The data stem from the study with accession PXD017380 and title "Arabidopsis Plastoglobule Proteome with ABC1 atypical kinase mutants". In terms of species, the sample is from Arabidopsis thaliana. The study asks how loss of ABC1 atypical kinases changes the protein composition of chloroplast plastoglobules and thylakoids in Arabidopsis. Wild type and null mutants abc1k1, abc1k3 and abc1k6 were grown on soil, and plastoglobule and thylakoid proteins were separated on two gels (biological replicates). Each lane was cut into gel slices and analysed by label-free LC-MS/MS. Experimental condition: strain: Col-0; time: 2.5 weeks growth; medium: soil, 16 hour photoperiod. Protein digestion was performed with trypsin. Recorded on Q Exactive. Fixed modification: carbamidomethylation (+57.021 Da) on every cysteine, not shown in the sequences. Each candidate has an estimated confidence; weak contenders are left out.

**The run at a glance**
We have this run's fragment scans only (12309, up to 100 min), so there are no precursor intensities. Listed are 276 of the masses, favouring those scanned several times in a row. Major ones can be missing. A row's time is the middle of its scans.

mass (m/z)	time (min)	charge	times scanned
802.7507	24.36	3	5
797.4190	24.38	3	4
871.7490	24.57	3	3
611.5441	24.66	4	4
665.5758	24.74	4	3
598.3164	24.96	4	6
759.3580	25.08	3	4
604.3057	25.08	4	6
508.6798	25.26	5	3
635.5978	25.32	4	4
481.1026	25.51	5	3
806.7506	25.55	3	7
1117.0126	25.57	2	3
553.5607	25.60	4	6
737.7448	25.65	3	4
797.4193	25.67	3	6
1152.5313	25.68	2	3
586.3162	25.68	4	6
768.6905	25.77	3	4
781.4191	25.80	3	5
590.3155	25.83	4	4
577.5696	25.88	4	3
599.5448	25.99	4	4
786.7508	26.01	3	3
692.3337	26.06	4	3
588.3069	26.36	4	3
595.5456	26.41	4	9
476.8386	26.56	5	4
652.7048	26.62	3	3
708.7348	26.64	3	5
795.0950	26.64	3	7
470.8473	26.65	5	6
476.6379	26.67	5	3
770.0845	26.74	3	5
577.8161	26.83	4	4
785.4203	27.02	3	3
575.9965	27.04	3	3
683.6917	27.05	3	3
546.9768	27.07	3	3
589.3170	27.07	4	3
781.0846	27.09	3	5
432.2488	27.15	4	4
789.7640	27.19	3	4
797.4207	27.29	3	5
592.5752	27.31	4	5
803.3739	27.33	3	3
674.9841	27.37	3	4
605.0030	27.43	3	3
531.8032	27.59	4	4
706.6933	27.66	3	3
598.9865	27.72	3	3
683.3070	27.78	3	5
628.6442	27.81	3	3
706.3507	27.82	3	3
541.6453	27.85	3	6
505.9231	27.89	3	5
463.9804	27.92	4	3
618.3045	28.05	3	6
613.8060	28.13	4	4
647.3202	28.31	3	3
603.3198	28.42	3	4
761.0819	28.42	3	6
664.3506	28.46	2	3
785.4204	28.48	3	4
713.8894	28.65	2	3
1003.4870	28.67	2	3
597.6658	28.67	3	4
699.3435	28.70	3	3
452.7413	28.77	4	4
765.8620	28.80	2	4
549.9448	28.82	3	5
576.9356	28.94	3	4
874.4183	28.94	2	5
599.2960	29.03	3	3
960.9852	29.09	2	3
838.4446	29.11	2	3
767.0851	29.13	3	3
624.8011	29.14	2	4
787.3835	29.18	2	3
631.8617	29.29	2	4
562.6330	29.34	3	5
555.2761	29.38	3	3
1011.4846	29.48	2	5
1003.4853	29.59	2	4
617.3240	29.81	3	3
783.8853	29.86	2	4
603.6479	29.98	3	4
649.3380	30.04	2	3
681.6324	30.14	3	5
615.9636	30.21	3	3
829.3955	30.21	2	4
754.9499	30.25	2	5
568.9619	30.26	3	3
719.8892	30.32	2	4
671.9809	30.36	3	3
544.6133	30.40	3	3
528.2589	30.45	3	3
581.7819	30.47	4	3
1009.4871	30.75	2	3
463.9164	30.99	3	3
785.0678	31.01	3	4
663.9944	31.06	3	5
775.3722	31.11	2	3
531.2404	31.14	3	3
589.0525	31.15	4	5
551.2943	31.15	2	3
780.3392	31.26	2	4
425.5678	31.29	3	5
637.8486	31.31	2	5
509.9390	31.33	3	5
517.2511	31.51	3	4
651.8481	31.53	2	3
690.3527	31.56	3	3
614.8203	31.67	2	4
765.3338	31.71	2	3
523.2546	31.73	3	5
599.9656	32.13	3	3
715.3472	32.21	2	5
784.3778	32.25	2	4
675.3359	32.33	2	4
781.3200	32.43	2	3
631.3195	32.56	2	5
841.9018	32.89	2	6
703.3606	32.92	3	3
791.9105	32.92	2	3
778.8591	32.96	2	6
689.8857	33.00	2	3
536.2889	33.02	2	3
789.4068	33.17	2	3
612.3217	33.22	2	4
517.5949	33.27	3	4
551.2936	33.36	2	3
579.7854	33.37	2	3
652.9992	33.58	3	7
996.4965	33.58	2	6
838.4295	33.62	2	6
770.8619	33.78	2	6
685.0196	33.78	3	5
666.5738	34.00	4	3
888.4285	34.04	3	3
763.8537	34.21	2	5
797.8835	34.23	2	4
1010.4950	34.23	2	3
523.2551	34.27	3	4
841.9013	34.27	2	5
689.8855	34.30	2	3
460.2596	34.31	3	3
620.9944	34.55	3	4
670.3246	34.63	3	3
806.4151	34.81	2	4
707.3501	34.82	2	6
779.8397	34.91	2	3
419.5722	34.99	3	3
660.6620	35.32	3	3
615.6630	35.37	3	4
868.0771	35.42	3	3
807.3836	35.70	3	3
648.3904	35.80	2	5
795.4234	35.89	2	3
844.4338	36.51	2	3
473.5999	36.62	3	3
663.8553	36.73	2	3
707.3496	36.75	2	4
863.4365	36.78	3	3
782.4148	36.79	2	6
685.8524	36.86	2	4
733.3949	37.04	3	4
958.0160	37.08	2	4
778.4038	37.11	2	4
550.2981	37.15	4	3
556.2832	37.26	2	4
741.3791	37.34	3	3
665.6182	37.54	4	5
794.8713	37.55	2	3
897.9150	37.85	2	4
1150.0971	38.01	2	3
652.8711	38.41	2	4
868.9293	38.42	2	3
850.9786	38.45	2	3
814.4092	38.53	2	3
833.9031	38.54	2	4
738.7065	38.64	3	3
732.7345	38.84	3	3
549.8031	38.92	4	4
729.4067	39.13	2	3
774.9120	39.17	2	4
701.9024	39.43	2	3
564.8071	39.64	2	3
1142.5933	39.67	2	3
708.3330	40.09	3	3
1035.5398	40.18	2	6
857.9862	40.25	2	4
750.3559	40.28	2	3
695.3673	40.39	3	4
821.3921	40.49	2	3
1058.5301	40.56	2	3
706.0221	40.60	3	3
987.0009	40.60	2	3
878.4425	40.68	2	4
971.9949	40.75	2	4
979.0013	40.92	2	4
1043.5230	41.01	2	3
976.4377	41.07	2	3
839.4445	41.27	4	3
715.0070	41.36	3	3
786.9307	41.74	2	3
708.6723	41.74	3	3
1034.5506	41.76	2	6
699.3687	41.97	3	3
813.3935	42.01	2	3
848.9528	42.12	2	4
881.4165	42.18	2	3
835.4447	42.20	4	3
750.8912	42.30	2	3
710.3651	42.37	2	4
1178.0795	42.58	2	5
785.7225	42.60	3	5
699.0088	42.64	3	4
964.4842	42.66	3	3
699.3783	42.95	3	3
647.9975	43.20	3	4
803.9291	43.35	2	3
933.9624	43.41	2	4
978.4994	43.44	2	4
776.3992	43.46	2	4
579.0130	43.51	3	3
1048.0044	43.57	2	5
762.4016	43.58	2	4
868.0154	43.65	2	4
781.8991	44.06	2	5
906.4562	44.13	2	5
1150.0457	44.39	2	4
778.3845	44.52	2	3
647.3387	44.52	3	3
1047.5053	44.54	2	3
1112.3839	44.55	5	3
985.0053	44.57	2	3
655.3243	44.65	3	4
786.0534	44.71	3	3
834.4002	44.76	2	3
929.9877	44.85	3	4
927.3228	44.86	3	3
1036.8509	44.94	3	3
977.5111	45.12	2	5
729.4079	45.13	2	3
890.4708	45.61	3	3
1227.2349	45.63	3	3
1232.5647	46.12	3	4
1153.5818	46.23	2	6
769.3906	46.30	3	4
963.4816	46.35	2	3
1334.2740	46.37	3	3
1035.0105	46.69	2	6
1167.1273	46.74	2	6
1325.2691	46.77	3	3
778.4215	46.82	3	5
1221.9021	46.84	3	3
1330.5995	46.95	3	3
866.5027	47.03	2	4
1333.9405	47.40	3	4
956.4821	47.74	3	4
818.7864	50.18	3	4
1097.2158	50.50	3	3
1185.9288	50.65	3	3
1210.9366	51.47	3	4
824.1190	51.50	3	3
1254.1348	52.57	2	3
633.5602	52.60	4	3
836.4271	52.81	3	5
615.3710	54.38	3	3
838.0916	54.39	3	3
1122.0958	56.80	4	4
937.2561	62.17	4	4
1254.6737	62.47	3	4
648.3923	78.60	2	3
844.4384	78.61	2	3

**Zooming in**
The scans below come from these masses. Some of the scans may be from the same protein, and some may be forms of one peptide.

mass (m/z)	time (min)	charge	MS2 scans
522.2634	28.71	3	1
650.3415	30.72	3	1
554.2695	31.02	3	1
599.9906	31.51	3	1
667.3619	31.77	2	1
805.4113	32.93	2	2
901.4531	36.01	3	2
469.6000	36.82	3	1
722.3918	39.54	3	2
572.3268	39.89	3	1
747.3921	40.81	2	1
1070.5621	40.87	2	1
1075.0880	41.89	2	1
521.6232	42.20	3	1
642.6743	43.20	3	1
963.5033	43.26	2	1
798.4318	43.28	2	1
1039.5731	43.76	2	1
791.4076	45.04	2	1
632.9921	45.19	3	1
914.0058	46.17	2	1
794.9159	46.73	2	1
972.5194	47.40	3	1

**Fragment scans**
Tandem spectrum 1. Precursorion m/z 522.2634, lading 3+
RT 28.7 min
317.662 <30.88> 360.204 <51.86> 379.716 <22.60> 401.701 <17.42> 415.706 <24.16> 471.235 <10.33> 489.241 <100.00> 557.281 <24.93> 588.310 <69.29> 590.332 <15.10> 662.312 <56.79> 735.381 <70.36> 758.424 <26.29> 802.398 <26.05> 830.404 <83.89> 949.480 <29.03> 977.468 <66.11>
Fragment matches: y4+ (360.20) | y5+ +E (489.24) | y6+ +V (588.31) | y7+ +F (735.38) | b5+ (662.31) | b7+ +PA (830.40) | b7++ (415.71) | b8+ +F (977.47) | y5-H2O+ (471.24) | a8+ (949.48)
Peptide call: AYR(me)PCPAFVEAGGR
Probability: 35%
Next best: anything else, 65%
From: hypothetical protein (AT9943_LOCUS21057, A0A7G2FHN1), if the peptide is right

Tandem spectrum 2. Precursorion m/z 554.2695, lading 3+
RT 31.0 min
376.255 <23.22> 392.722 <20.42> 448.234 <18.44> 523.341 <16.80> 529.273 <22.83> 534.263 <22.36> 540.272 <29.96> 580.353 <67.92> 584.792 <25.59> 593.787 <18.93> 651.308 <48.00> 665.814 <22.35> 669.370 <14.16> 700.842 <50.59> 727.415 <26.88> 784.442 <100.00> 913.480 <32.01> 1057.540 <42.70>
Fragment matches: y3+ +TKK (376.26) | y5+ +GF (580.35) | y6+ +F (727.42) | y7+ +G (784.44) | y7++ (392.72) | y8+ +E (913.48) | y10+ +GS (1057.54) | y10++ (529.27) | y11++ +E (593.79) | y12++ +D (651.31) | y13++ +V (700.84) | y8-H2O++ (448.23) | y11-H2O++ (584.79) | b5-CH4SO+ (540.27)
Peptide call: M(ox)IVDEGSEGFGFTKK
Probability: 99%
Next best: nothing close
From: hypothetical protein (AN1_LOCUS6189, A0A654EN28)

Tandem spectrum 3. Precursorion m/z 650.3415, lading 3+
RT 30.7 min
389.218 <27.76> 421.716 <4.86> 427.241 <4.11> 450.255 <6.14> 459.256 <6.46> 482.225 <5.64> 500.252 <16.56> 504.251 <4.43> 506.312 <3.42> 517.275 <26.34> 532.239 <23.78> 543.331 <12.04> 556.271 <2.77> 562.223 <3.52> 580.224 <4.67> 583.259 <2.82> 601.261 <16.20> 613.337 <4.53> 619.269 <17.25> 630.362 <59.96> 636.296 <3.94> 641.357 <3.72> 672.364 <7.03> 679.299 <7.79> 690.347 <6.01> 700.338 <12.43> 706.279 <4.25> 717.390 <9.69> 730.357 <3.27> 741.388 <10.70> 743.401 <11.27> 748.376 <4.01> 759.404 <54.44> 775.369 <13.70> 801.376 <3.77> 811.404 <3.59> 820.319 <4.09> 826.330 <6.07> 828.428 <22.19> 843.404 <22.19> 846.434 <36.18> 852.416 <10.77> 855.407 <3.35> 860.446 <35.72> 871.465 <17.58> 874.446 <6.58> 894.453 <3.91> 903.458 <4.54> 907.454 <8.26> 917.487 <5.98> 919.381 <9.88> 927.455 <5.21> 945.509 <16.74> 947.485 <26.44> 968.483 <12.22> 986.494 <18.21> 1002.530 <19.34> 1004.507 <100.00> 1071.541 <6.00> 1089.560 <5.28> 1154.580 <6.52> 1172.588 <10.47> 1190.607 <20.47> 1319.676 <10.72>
Fragment matches: y4+ (389.22) | y5+ +Q (517.28) | y8+ +TEL (860.45) | y9+ +S (947.49) | y10+ +G (1004.51) | b6+ (630.36) | b7+ +E (759.40) | b8+ +S (846.43) | b9+ +V (945.51) | b10+ +G (1002.53) | b11+ +S (1089.56) | b12+ +T (1190.61) | y5-NH3+ (500.25) | y8-H2O++ (421.72) | y10-H2O+ (986.49) | y15-H2O++ (775.37) | y17-H2O++ (852.42) | b6-NH3+ (613.34) | b7-H2O+ (741.39) | b8-H2O+ (828.43) | b11-H2O+ (1071.54) | b12-H2O+ (1172.59) | internal PGTFE (532.24)
Peptide call: VKPGTFESVGSTELQNAGK
Probability: 99%
Next best: nothing close
From: Rhodanese-like domain-containing protein 9, chloroplastic (STR9, O48529)

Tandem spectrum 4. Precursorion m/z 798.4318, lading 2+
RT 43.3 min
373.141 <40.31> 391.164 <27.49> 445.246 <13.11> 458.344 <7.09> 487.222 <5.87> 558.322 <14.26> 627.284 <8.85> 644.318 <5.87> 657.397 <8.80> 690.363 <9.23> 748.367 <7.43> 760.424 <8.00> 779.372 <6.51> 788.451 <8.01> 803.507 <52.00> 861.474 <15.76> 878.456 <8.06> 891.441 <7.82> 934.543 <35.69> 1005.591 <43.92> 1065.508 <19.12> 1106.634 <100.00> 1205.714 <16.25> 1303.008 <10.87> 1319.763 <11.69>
Fragment matches: y4+ (458.34) | y7+ +PTF (803.51) | y8+ +M (934.54) | y9+ +A (1005.59) | y10+ +T (1106.63) | y11+ +V (1205.71) | y12+ +N (1319.76) | b3+ +EFN (391.16) | b6-H2O+ (644.32) | internal PTFV (445.25)
Peptide call: EFNVTAMPTFVLVK
Probability: 90%
Next best: nothing close
From: Thioredoxin H2 (TRX2, Q38879)

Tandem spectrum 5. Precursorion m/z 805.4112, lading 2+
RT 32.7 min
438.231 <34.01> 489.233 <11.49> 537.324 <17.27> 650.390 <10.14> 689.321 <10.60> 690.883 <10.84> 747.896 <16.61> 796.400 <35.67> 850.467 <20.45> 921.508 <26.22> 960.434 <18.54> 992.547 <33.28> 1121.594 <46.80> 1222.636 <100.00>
Fragment matches: y6+ (650.39) | y8+ +AE (850.47) | y9+ +A (921.51) | y10+ +A (992.55) | y11+ +E (1121.59) | y12+ +T (1222.64) | y15++ +SGK (747.90) | b5+ (489.23) | b7+ +EA (689.32) | b10+ +AAE (960.43) | prec-H2O++ (796.40)
Peptide call: DSGKTEAAAEIVFSGK
Probability: 99%
Next best: nothing close
From: hypothetical protein (AN1_LOCUS6189, A0A654EN28)

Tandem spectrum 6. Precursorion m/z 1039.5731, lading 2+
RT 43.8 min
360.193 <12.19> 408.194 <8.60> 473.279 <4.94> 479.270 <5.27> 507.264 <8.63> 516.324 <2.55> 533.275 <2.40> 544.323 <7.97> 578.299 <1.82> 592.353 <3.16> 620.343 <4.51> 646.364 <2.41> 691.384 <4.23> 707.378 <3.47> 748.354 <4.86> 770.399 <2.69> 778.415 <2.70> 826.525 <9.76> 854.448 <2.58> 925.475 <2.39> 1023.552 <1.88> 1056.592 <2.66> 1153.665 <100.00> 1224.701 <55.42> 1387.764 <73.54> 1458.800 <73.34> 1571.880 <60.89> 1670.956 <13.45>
Fragment matches: y7+ (826.53) | y10+ +PTE (1153.67) | y11+ +A (1224.70) | y12+ +Y (1387.76) | y13+ +A (1458.80) | y14+ +L (1571.88) | y15+ +V (1670.96) | b3+ +FPY (408.19) | b4+ +V (507.26) | b5+ +L (620.34) | b6+ +A (691.38) | b7+ +Y (854.45) | b8+ +A (925.48) | a4+ (479.27) | a5+ (592.35) | internal PYV (360.19) | internal PYVL (473.28) | internal PYVLAY (707.38)
Peptide call: FPYVLAYAPTEPILVQTR
Probability: 90%
Next best: nothing close
From: Protein COFACTOR ASSEMBLY OF COMPLEX C SUBUNIT B CCB3, chloroplastic (CCB3, Q8RWM7)

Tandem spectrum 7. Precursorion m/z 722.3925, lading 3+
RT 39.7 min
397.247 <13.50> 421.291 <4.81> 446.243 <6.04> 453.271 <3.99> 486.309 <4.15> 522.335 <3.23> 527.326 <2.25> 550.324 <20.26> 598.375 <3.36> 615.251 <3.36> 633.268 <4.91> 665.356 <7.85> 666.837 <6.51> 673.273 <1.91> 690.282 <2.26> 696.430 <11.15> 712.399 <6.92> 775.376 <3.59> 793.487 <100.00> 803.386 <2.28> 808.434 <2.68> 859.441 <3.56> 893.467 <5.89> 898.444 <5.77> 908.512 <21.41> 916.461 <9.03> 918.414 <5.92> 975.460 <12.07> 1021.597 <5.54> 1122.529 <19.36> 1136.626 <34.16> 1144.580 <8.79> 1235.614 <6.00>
Fragment matches: y6+ (696.43) | y7+ +P (793.49) | y7++ (397.25) | y8+ +D (908.51) | y9+ +I (1021.60) | y10+ +D (1136.63) | b6+ (527.33) | b8+ +AN (712.40) | b9+ +M(ox) (859.44) | b10+ +G (916.46) | b12+ +ID (1144.58) | y8-NH3++ (446.24) | b10-H2O+ (898.44) | internal PILE (453.27) | internal PPILE (550.32)
Peptide call: IIAGTAANM(ox)GIDIDPPILEPK
Probability: 90%
Next best: nothing close
From: Large ribosomal subunit protein uL11c (RPL11, Q9MAP3)

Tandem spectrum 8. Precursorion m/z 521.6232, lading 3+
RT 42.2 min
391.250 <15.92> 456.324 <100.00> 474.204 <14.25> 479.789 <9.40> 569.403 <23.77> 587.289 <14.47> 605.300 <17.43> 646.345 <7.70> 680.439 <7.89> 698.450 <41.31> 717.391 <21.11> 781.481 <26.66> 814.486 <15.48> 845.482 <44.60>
Fragment matches: y4+ (456.32) | y5+ +I (569.40) | y6+ +E (698.45) | y7+ +M(ox) (845.48) | y8++ +I (479.79) | b6+ (605.30) | y6-H2O+ (680.44) | b6-H2O+ (587.29)
Peptide call: FAGLSEIM(ox)EIPVLK
Probability: 90%
Next best: nothing close
From: Large ribosomal subunit protein bL31c (RPL31, Q9FWS4)

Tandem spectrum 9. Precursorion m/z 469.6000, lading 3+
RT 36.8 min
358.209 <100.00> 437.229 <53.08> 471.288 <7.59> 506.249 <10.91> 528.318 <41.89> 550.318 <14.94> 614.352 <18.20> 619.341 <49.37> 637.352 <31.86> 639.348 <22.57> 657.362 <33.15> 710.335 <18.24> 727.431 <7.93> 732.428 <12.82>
Fragment matches: y3+ +PNK (358.21) | y4+ +L (471.29) | y5+ +G (528.32) | y6+ +E (657.36) | b3+ +IHW (437.23) | b4+ +I (550.32) | b5+ +S (637.35) | y6-H2O+ (639.35) | b5-H2O+ (619.34) | b6-H2O+ (732.43)
Peptide call: IHWISLEGLPNK
Probability: 99%
Next best: nothing close
From: Coenzyme Q-binding protein COQ10 START domain-containing protein (At4g01883, A0A5S9XPB8)

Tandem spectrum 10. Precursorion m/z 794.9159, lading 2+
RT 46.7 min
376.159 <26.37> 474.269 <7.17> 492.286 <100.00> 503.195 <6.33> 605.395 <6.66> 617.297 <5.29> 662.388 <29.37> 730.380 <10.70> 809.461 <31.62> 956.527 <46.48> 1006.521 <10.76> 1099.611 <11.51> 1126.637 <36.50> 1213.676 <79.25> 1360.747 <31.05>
Fragment matches: y4+ (492.29) | y6+ +GL (662.39) | y7+ +F (809.46) | y8+ +F (956.53) | y10+ +GL (1126.64) | y11+ +S (1213.68) | y12+ +F (1360.75) | b3+ +NNF (376.16) | y4-H2O+ (474.27) | b5-NH3+ (503.20)
Peptide call: NNFSGLFFGLPFTK
Probability: 99%
Next best: nothing close
From: Rhodanese-like domain-containing protein 9, chloroplastic (STR9, O48529)

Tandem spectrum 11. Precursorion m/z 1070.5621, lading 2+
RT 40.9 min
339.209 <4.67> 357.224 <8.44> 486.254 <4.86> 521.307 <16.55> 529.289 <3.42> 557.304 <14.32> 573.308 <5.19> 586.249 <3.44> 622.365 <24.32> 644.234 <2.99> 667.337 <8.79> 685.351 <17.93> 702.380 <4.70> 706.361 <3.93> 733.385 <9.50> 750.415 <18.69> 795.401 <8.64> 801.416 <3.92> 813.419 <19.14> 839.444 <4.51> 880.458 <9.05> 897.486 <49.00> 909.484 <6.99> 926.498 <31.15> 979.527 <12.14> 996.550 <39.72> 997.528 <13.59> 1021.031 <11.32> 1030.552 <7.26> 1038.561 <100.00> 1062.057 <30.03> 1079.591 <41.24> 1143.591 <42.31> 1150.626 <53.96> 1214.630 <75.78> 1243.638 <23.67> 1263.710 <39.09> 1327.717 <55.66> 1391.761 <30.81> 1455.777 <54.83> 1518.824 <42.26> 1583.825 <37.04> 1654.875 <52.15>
Fragment matches: y5+ (521.31) | y6+ +T (622.37) | y7+ +Q (750.42) | y8+ +F (897.49) | y9+ +V (996.55) | y10+ +M(ox) (1143.59) | y11+ +A (1214.63) | y12+ +L (1327.72) | y13+ +Q (1455.78) | y14+ +Q (1583.83) | y15+ +A (1654.88) | y18++ +KEE (1021.03) | b4+ (486.25) | b6+ +AQ (685.35) | b7+ +Q (813.42) | b8+ +L (926.50) | b9+ +A (997.53) | b11+ +M(ox)V (1243.64) | y7-NH3+ (733.39) | y8-NH3+ (880.46) | y10-CH4SO+ (1079.59) | y11-CH4SO+ (1150.63) | y12-CH4SO+ (1263.71) | b3-H2O+ (339.21) | b6-H2O+ (667.34) | b7-H2O+ (795.40) | b8-NH3+ (909.48) | b9-H2O+ (979.53) | b14-H2O++ (801.42) | prec-CH4SO++ (1038.56) | prec-NH3++ (1062.06)
Peptide call: VKEEAQQLAM(ox)VFQTVGAFK
Probability: 99%
Next best: nothing close
From: Large ribosomal subunit protein bL9c (RPL9, P25864)

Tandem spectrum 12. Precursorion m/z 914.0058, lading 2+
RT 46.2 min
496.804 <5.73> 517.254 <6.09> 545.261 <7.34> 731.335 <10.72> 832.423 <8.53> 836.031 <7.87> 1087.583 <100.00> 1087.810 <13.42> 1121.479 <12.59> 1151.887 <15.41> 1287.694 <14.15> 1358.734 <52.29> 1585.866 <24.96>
Fragment matches: y9+ (1087.58) | y11+ +TV (1287.69) | y12+ +A (1358.73) | y15+ +GGI (1585.87) | internal PGFGWW (731.34)
Peptide call: IQGGIATVPGFGWWPIK
Probability: 90%
Next best: nothing close
From: hypothetical protein (AT9943_LOCUS21057, A0A7G2FHN1)

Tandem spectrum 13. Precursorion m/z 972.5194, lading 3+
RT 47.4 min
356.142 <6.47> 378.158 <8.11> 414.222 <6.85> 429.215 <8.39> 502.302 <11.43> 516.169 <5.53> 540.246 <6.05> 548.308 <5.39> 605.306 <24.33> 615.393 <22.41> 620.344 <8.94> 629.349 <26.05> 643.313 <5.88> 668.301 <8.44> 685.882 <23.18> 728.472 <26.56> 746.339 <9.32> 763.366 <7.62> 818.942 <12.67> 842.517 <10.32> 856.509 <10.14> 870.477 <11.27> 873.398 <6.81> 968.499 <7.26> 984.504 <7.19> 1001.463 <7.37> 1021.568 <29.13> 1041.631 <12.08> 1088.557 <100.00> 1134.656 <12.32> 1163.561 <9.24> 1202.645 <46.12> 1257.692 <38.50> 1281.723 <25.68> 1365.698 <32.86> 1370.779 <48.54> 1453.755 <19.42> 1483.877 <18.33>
Fragment matches: y8+ (763.37) | b4+ (502.30) | b5+ +L (615.39) | b6+ +L (728.47) | b7+ +N (842.52) | b9+ +QA (1041.63) | b11+ +TD (1257.69) | b11++ (629.35) | b12+ +I (1370.78) | b12++ (685.88) | b13+ +I (1483.88) | y8-NH3+ (746.34) | y9-H2O+ (873.40) | y10-H2O+ (1001.46) | b11-H2O++ (620.34)
Peptide call: KM(ox)IILLNQATDIINLWQQSGGNLTSQ
Probability: 90%
Next best: nothing close
From: Small ribosomal subunit protein cS23z (At1g68590, Q9SX22)

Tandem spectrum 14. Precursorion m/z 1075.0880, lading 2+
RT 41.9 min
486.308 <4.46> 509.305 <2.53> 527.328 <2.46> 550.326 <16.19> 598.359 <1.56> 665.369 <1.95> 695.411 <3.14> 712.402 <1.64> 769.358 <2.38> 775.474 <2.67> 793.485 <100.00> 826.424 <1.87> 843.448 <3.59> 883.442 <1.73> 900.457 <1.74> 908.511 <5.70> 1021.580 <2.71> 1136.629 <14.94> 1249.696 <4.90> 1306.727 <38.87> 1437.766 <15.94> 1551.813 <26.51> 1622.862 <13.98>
Compared with scan 7, the neutral mass is about 15.99 Da lighter. Shared peaks include scan 7's b6+, b8+, y7+, y8+, y9+ and y10+. Shifted by that mass: scan 7's b9+ to 843.45, b10+ to 900.46.
Fragment matches: y7+ (793.49) | y8+ +D (908.51) | y9+ +I (1021.58) | y10+ +D (1136.63) | y11+ +I (1249.70) | y12+ +G (1306.73) | y13+ +M (1437.77) | y14+ +N (1551.81) | y15+ +A (1622.86) | b6+ (527.33) | b7+ +A (598.36) | b8+ +N (712.40) | b9+ +M (843.45) | b10+ +G (900.46) | y7-H2O+ (775.47) | b6-H2O+ (509.31) | b9-NH3+ (826.42) | b10-NH3+ (883.44) | internal PPILE (550.33)
Peptide call: IIAGTAANMGIDIDPPILEPK
Probability: 90%
Next best: nothing close
From: Large ribosomal subunit protein uL11c (RPL11, Q9MAP3)

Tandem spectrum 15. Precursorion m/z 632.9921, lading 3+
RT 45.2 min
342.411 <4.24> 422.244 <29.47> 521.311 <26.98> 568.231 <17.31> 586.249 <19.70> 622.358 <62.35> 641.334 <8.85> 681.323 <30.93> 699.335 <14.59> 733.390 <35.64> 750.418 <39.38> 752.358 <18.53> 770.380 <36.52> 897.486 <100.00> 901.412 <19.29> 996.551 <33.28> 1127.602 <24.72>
Compared with scan 11, this peptide measures about 243.16 Da lighter. The peaks in common include that scan's y5+, y6+, y7+, y8+ and y9+.
Fragment matches: y4+ (422.24) | y5+ +V (521.31) | y6+ +T (622.36) | y7+ +Q (750.42) | y8+ +F (897.49) | y9+ +V (996.55) | y10+ +M (1127.60) | b5+ (586.25) | b6+ +L (699.34) | b8+ +AM (901.41) | y7-NH3+ (733.39) | b6-H2O+ (681.32) | b7-H2O+ (752.36)
Peptide call: EEAQQLAMVFQTVGAFK
Probability: 99%
Next best: nothing close
From: Large ribosomal subunit protein bL9c (RPL9, P25864)

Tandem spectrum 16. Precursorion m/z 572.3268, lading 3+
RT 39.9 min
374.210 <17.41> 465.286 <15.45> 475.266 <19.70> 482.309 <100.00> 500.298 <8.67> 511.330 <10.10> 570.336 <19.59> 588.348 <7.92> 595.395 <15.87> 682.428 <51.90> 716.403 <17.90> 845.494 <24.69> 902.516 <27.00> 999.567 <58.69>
Fragment matches: y4+ (482.31) | y5+ +I (595.40) | y6+ +S (682.43) | y7+ +Y (845.49) | y8+ +G (902.52) | y9+ +P (999.57) | b3+ +M(ox)II (374.21) | b4+ +T (475.27) | b5+ +L (588.35) | b6+ +Q (716.40) | y4-NH3+ (465.29) | b5-H2O+ (570.34)
Peptide call: M(ox)IITLQPGYSIPPLR
Probability: 99%
Next best: nothing close
From: Large ribosomal subunit protein uL23cz/uL23cy (rpl23-A, P61845)

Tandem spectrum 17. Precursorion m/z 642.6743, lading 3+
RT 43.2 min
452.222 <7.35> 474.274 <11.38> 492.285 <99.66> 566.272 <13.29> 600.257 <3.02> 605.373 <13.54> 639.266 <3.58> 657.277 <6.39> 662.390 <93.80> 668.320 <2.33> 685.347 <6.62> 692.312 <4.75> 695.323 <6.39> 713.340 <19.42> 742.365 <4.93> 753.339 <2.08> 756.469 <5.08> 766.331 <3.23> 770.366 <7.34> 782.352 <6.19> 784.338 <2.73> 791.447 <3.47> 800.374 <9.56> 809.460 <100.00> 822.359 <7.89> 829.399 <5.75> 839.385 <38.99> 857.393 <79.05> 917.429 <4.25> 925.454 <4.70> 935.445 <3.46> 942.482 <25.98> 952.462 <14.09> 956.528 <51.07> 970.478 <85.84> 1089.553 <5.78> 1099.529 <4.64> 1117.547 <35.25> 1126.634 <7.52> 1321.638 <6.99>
Relative to scan 10, this peptide measures about 337.18 Da heavier. The peaks in common include scan 10's y4+, y6+, y7+, y8+ and y10+. Shifted by that mass: that scan's b3+ to 713.34 (b6+ here).
Fragment matches: y4+ (492.29) | y5+ +L (605.37) | y6+ +G (662.39) | y7+ +F (809.46) | y8+ +F (956.53) | y10+ +GL (1126.63) | b5+ (566.27) | b6+ +F (713.34) | b7+ +S (800.37) | b8+ +G (857.39) | b9+ +L (970.48) | b10+ +F (1117.55) | b12+ +FG (1321.64) | y4-H2O+ (474.27) | y7-H2O+ (791.45) | b6-H2O+ (695.32) | b8-H2O+ (839.39) | b9-H2O+ (952.46) | b10-H2O+ (1099.53) | a6+ (685.35) | a8+ (829.40) | a9+ (942.48) | a10+ (1089.55)
Peptide call: TVHNNFSGLFFGLPFTK
Probability: 99%
Next best: nothing close
From: Rhodanese-like domain-containing protein 9, chloroplastic (STR9, O48529)

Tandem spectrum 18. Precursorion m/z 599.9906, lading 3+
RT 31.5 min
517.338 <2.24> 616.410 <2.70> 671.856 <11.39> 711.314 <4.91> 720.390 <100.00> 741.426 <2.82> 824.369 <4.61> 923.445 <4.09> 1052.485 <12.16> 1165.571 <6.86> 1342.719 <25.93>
Fragment matches: y12+ (1342.72) | y12++ (671.86) | y13++ +P (720.39)
Peptide call: TTRPESIDSRHGKSVK
Probability: 35%
Next best: anything else, 65%
From: G1/S-specific cyclin-E protein (AN1_LOCUS9728, A0A654F8Z2), if the peptide is right

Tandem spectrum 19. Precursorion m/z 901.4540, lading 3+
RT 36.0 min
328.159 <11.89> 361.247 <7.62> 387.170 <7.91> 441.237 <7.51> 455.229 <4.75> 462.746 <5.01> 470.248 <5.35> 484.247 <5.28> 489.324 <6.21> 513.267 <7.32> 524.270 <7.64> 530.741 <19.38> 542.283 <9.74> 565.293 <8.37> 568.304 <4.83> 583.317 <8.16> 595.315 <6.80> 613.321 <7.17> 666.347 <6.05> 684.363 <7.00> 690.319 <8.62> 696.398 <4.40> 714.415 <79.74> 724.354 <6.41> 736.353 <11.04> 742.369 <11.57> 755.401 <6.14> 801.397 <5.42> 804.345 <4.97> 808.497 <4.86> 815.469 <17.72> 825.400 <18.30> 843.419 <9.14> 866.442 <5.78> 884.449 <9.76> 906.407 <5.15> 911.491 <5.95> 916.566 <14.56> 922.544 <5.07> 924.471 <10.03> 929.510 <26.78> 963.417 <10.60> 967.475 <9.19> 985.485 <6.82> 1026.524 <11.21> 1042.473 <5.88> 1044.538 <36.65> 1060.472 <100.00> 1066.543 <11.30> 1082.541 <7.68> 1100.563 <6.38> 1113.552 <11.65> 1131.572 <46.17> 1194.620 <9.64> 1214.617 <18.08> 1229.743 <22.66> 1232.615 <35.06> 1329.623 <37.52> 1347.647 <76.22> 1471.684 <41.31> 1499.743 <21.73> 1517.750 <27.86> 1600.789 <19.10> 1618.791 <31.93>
Fragment matches: y3+ +TIK (361.25) | y6+ +PQQ (714.42) | y7+ +T (815.47) | y8+ +N (929.51) | y9+ +D (1044.54) | y10+ +S (1131.57) | y11+ +T (1232.62) | y12+ +D (1347.65) | y14+ +GI (1517.75) | y15+ +T (1618.79) | b6+ (583.32) | b7+ +T (684.36) | b8+ +A (755.40) | b9+ +E (884.45) | b10+ +T (985.49) | y6-H2O+ (696.40) | y8-H2O+ (911.49) | y9-H2O+ (1026.52) | y10-H2O+ (1113.55) | y11-H2O+ (1214.62) | y12-H2O+ (1329.62) | y14-H2O+ (1499.74) | y15-H2O+ (1600.79) | y15-NH3++ (801.40) | b6-H2O+ (565.29) | b7-H2O+ (666.35) | b9-H2O+ (866.44) | b10-H2O+ (967.48) | b11-H2O+ (1066.54) | internal PETL (441.24) | internal TPQQ (455.23) | internal PETLT (542.28) | internal PETLTA (613.32)
Peptide call: AAPETLTAETVTGIDTSDNTPQQTIK
Probability: 99%
Next best: nothing close
From: Small ribosomal subunit protein cS23z (At1g68590, Q9SX22)

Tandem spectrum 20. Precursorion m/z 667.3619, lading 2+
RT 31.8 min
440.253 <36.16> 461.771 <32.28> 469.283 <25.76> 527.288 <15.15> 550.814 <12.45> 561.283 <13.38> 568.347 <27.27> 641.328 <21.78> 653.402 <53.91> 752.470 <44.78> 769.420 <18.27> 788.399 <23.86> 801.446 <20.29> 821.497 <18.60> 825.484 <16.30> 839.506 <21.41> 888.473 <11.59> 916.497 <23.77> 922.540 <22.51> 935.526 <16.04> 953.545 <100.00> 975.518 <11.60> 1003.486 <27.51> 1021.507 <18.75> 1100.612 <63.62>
Fragment matches: y10+ (1021.51) | b7+ (653.40) | b8+ +V (752.47) | b9+ +S (839.51) | b10+ +N (953.55) | b11+ +F (1100.61) | b11++ (550.81) | y10-H2O+ (1003.49) | b9-H2O+ (821.50) | b10-H2O+ (935.53) | internal PSGVV (440.25) | internal PSGVVS (527.29)
Peptide call: ALKPSGVVSNFTN
Probability: 99%
Next best: nothing close
From: Allene oxide cyclase 1, chloroplastic (AOC1, Q9LS03)

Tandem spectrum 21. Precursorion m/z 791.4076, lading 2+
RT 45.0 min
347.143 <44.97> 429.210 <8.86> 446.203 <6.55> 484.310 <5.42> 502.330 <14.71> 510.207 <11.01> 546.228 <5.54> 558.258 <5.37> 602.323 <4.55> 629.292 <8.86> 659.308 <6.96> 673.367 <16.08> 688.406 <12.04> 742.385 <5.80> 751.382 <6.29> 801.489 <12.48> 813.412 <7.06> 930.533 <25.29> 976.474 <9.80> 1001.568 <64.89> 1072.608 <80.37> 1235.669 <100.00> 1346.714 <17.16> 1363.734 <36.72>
Fragment matches: y4+ (502.33) | y5+ +W (688.41) | y6+ +L (801.49) | y7+ +E (930.53) | y8+ +A (1001.57) | y9+ +A (1072.61) | y10+ +Y (1235.67) | y11+ +Q (1363.73) | b3+ +M(ox)AQ (347.14) | b4+ +Y (510.21) | y4-H2O+ (484.31) | y11-NH3+ (1346.71) | y11-H2O++ (673.37) | b4-CH4SO+ (446.20) | internal ELWE (558.26)
Peptide call: M(ox)AQYAAELWELLK
Probability: 99%
Next best: nothing close
From: Ferredoxin--NADP reductase, leaf isozyme 2, chloroplastic (LFNR2, Q8W493)

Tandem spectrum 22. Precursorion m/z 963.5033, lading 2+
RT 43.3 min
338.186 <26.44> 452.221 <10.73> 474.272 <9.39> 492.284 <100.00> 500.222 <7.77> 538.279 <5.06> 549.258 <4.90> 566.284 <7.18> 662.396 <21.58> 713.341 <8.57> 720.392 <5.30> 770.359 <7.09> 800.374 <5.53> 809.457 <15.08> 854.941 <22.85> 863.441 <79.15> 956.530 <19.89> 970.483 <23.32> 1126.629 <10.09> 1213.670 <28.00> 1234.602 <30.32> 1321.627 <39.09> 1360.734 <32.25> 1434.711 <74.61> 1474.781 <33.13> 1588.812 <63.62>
Same neutral mass as scan 17, in a different charge state and at about the same time. Recurring here: that scan's b7+, b9+, b12+, y4+, y6+, y7+, y8+ and y10+.
Fragment matches: y4+ (492.28) | y6+ +GL (662.40) | y7+ +F (809.46) | y8+ +F (956.53) | y10+ +GL (1126.63) | y11+ +S (1213.67) | y12+ +F (1360.73) | y13+ +N (1474.78) | y14+ +N (1588.81) | y15++ +H (863.44) | b3+ +TVH (338.19) | b4+ +N (452.22) | b6+ +NF (713.34) | b7+ +S (800.37) | b9+ +GL (970.48) | b12+ +FFG (1321.63) | b13+ +L (1434.71) | y4-H2O+ (474.27) | y15-NH3++ (854.94)
Peptide call: TVHNNFSGLFFGLPFTK
Probability: 99%
Next best: nothing close
From: Rhodanese-like domain-containing protein 9, chloroplastic (STR9, O48529)

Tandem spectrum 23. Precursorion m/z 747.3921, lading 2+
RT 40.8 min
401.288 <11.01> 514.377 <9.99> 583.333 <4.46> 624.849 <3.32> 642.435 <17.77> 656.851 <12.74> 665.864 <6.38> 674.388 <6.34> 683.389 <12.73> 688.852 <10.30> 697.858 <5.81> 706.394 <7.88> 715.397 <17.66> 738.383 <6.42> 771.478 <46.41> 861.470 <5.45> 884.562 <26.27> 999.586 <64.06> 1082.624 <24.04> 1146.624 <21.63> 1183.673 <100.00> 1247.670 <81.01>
Fragment matches: y3+ +LLR (401.29) | y4+ +L (514.38) | y5+ +Q (642.44) | y6+ +E (771.48) | y7+ +I (884.56) | y8+ +D (999.59) | y9+ +M(ox) (1146.62) | y10+ +T (1247.67) | y11++ +M(ox) (697.86) | y9-CH4SO+ (1082.62) | y10-CH4SO+ (1183.67) | y11-H2O++ (688.85) | prec-CH4SO++ (715.40) | prec-H2O++ (738.38)
Peptide call: VM(ox)TM(ox)DIEQLLLR
Probability: 99%
Next best: nothing close
From: Protein PLASTID TRANSCRIPTIONALLY ACTIVE 7 (PTAC7, Q8VZV9)

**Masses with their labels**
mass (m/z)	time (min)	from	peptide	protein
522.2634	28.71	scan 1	AYR(me)PCPAFVEAGGR (only a guess)	hypothetical protein (A0A7G2FHN1), if the peptide is right
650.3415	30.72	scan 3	VKPGTFESVGSTELQNAGK	STR9
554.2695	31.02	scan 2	M(ox)IVDEGSEGFGFTKK	hypothetical protein (A0A654EN28)
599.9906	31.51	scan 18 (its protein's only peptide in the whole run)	TTRPESIDSRHGKSVK (only a guess)	G1/S-specific cyclin-E protein (A0A654F8Z2), if the peptide is right (rests on one peptide)
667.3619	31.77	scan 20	ALKPSGVVSNFTN	AOC1
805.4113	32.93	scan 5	DSGKTEAAAEIVFSGK	hypothetical protein (A0A654EN28)
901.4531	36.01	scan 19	AAPETLTAETVTGIDTSDNTPQQTIK	At1g68590
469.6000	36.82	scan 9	IHWISLEGLPNK	Coenzyme Q-binding protein COQ10 START domain-containing protein (A0A5S9XPB8)
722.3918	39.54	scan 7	IIAGTAANM(ox)GIDIDPPILEPK	RPL11
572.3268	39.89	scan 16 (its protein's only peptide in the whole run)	M(ox)IITLQPGYSIPPLR	rpl23-A (rests on one peptide)
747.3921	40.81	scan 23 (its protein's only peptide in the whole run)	VM(ox)TM(ox)DIEQLLLR	PTAC7 (rests on one peptide)
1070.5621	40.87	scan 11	VKEEAQQLAM(ox)VFQTVGAFK	RPL9
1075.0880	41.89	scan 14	IIAGTAANMGIDIDPPILEPK	RPL11
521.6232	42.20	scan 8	FAGLSEIM(ox)EIPVLK	RPL31
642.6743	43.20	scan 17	TVHNNFSGLFFGLPFTK	STR9
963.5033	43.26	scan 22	TVHNNFSGLFFGLPFTK	STR9
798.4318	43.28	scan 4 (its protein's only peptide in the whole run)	EFNVTAMPTFVLVK	TRX2 (rests on one peptide)
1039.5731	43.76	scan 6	FPYVLAYAPTEPILVQTR	CCB3
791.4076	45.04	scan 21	M(ox)AQYAAELWELLK	LFNR2
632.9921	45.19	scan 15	EEAQQLAMVFQTVGAFK	RPL9
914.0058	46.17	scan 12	IQGGIATVPGFGWWPIK	hypothetical protein (A0A7G2FHN1)
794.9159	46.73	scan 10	NNFSGLFFGLPFTK	STR9
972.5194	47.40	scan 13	KM(ox)IILLNQATDIINLWQQSGGNLTSQ	At1g68590

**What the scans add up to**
- Scans 2 and 5: 2 peptides of hypothetical protein (AN1_LOCUS6189, A0A654EN28). These scans cover residues 196-211 and 228-242 of its 287 residues.
- Scans 3, 10, 17 and 22: 3 peptides of Rhodanese-like domain-containing protein 9, chloroplastic (STR9, O48529). These scans cover residues 106-122 and 176-194 of its 234 residues.
- Scans 11 and 15: 2 peptides of Large ribosomal subunit protein bL9c (RPL9, P25864). These scans cover residues 110-128 of its 197 residues.
- Scans 13 and 19: 2 peptides of Small ribosomal subunit protein cS23z (At1g68590, Q9SX22). These scans cover residues 50-75 and 141-166 of its 166 residues.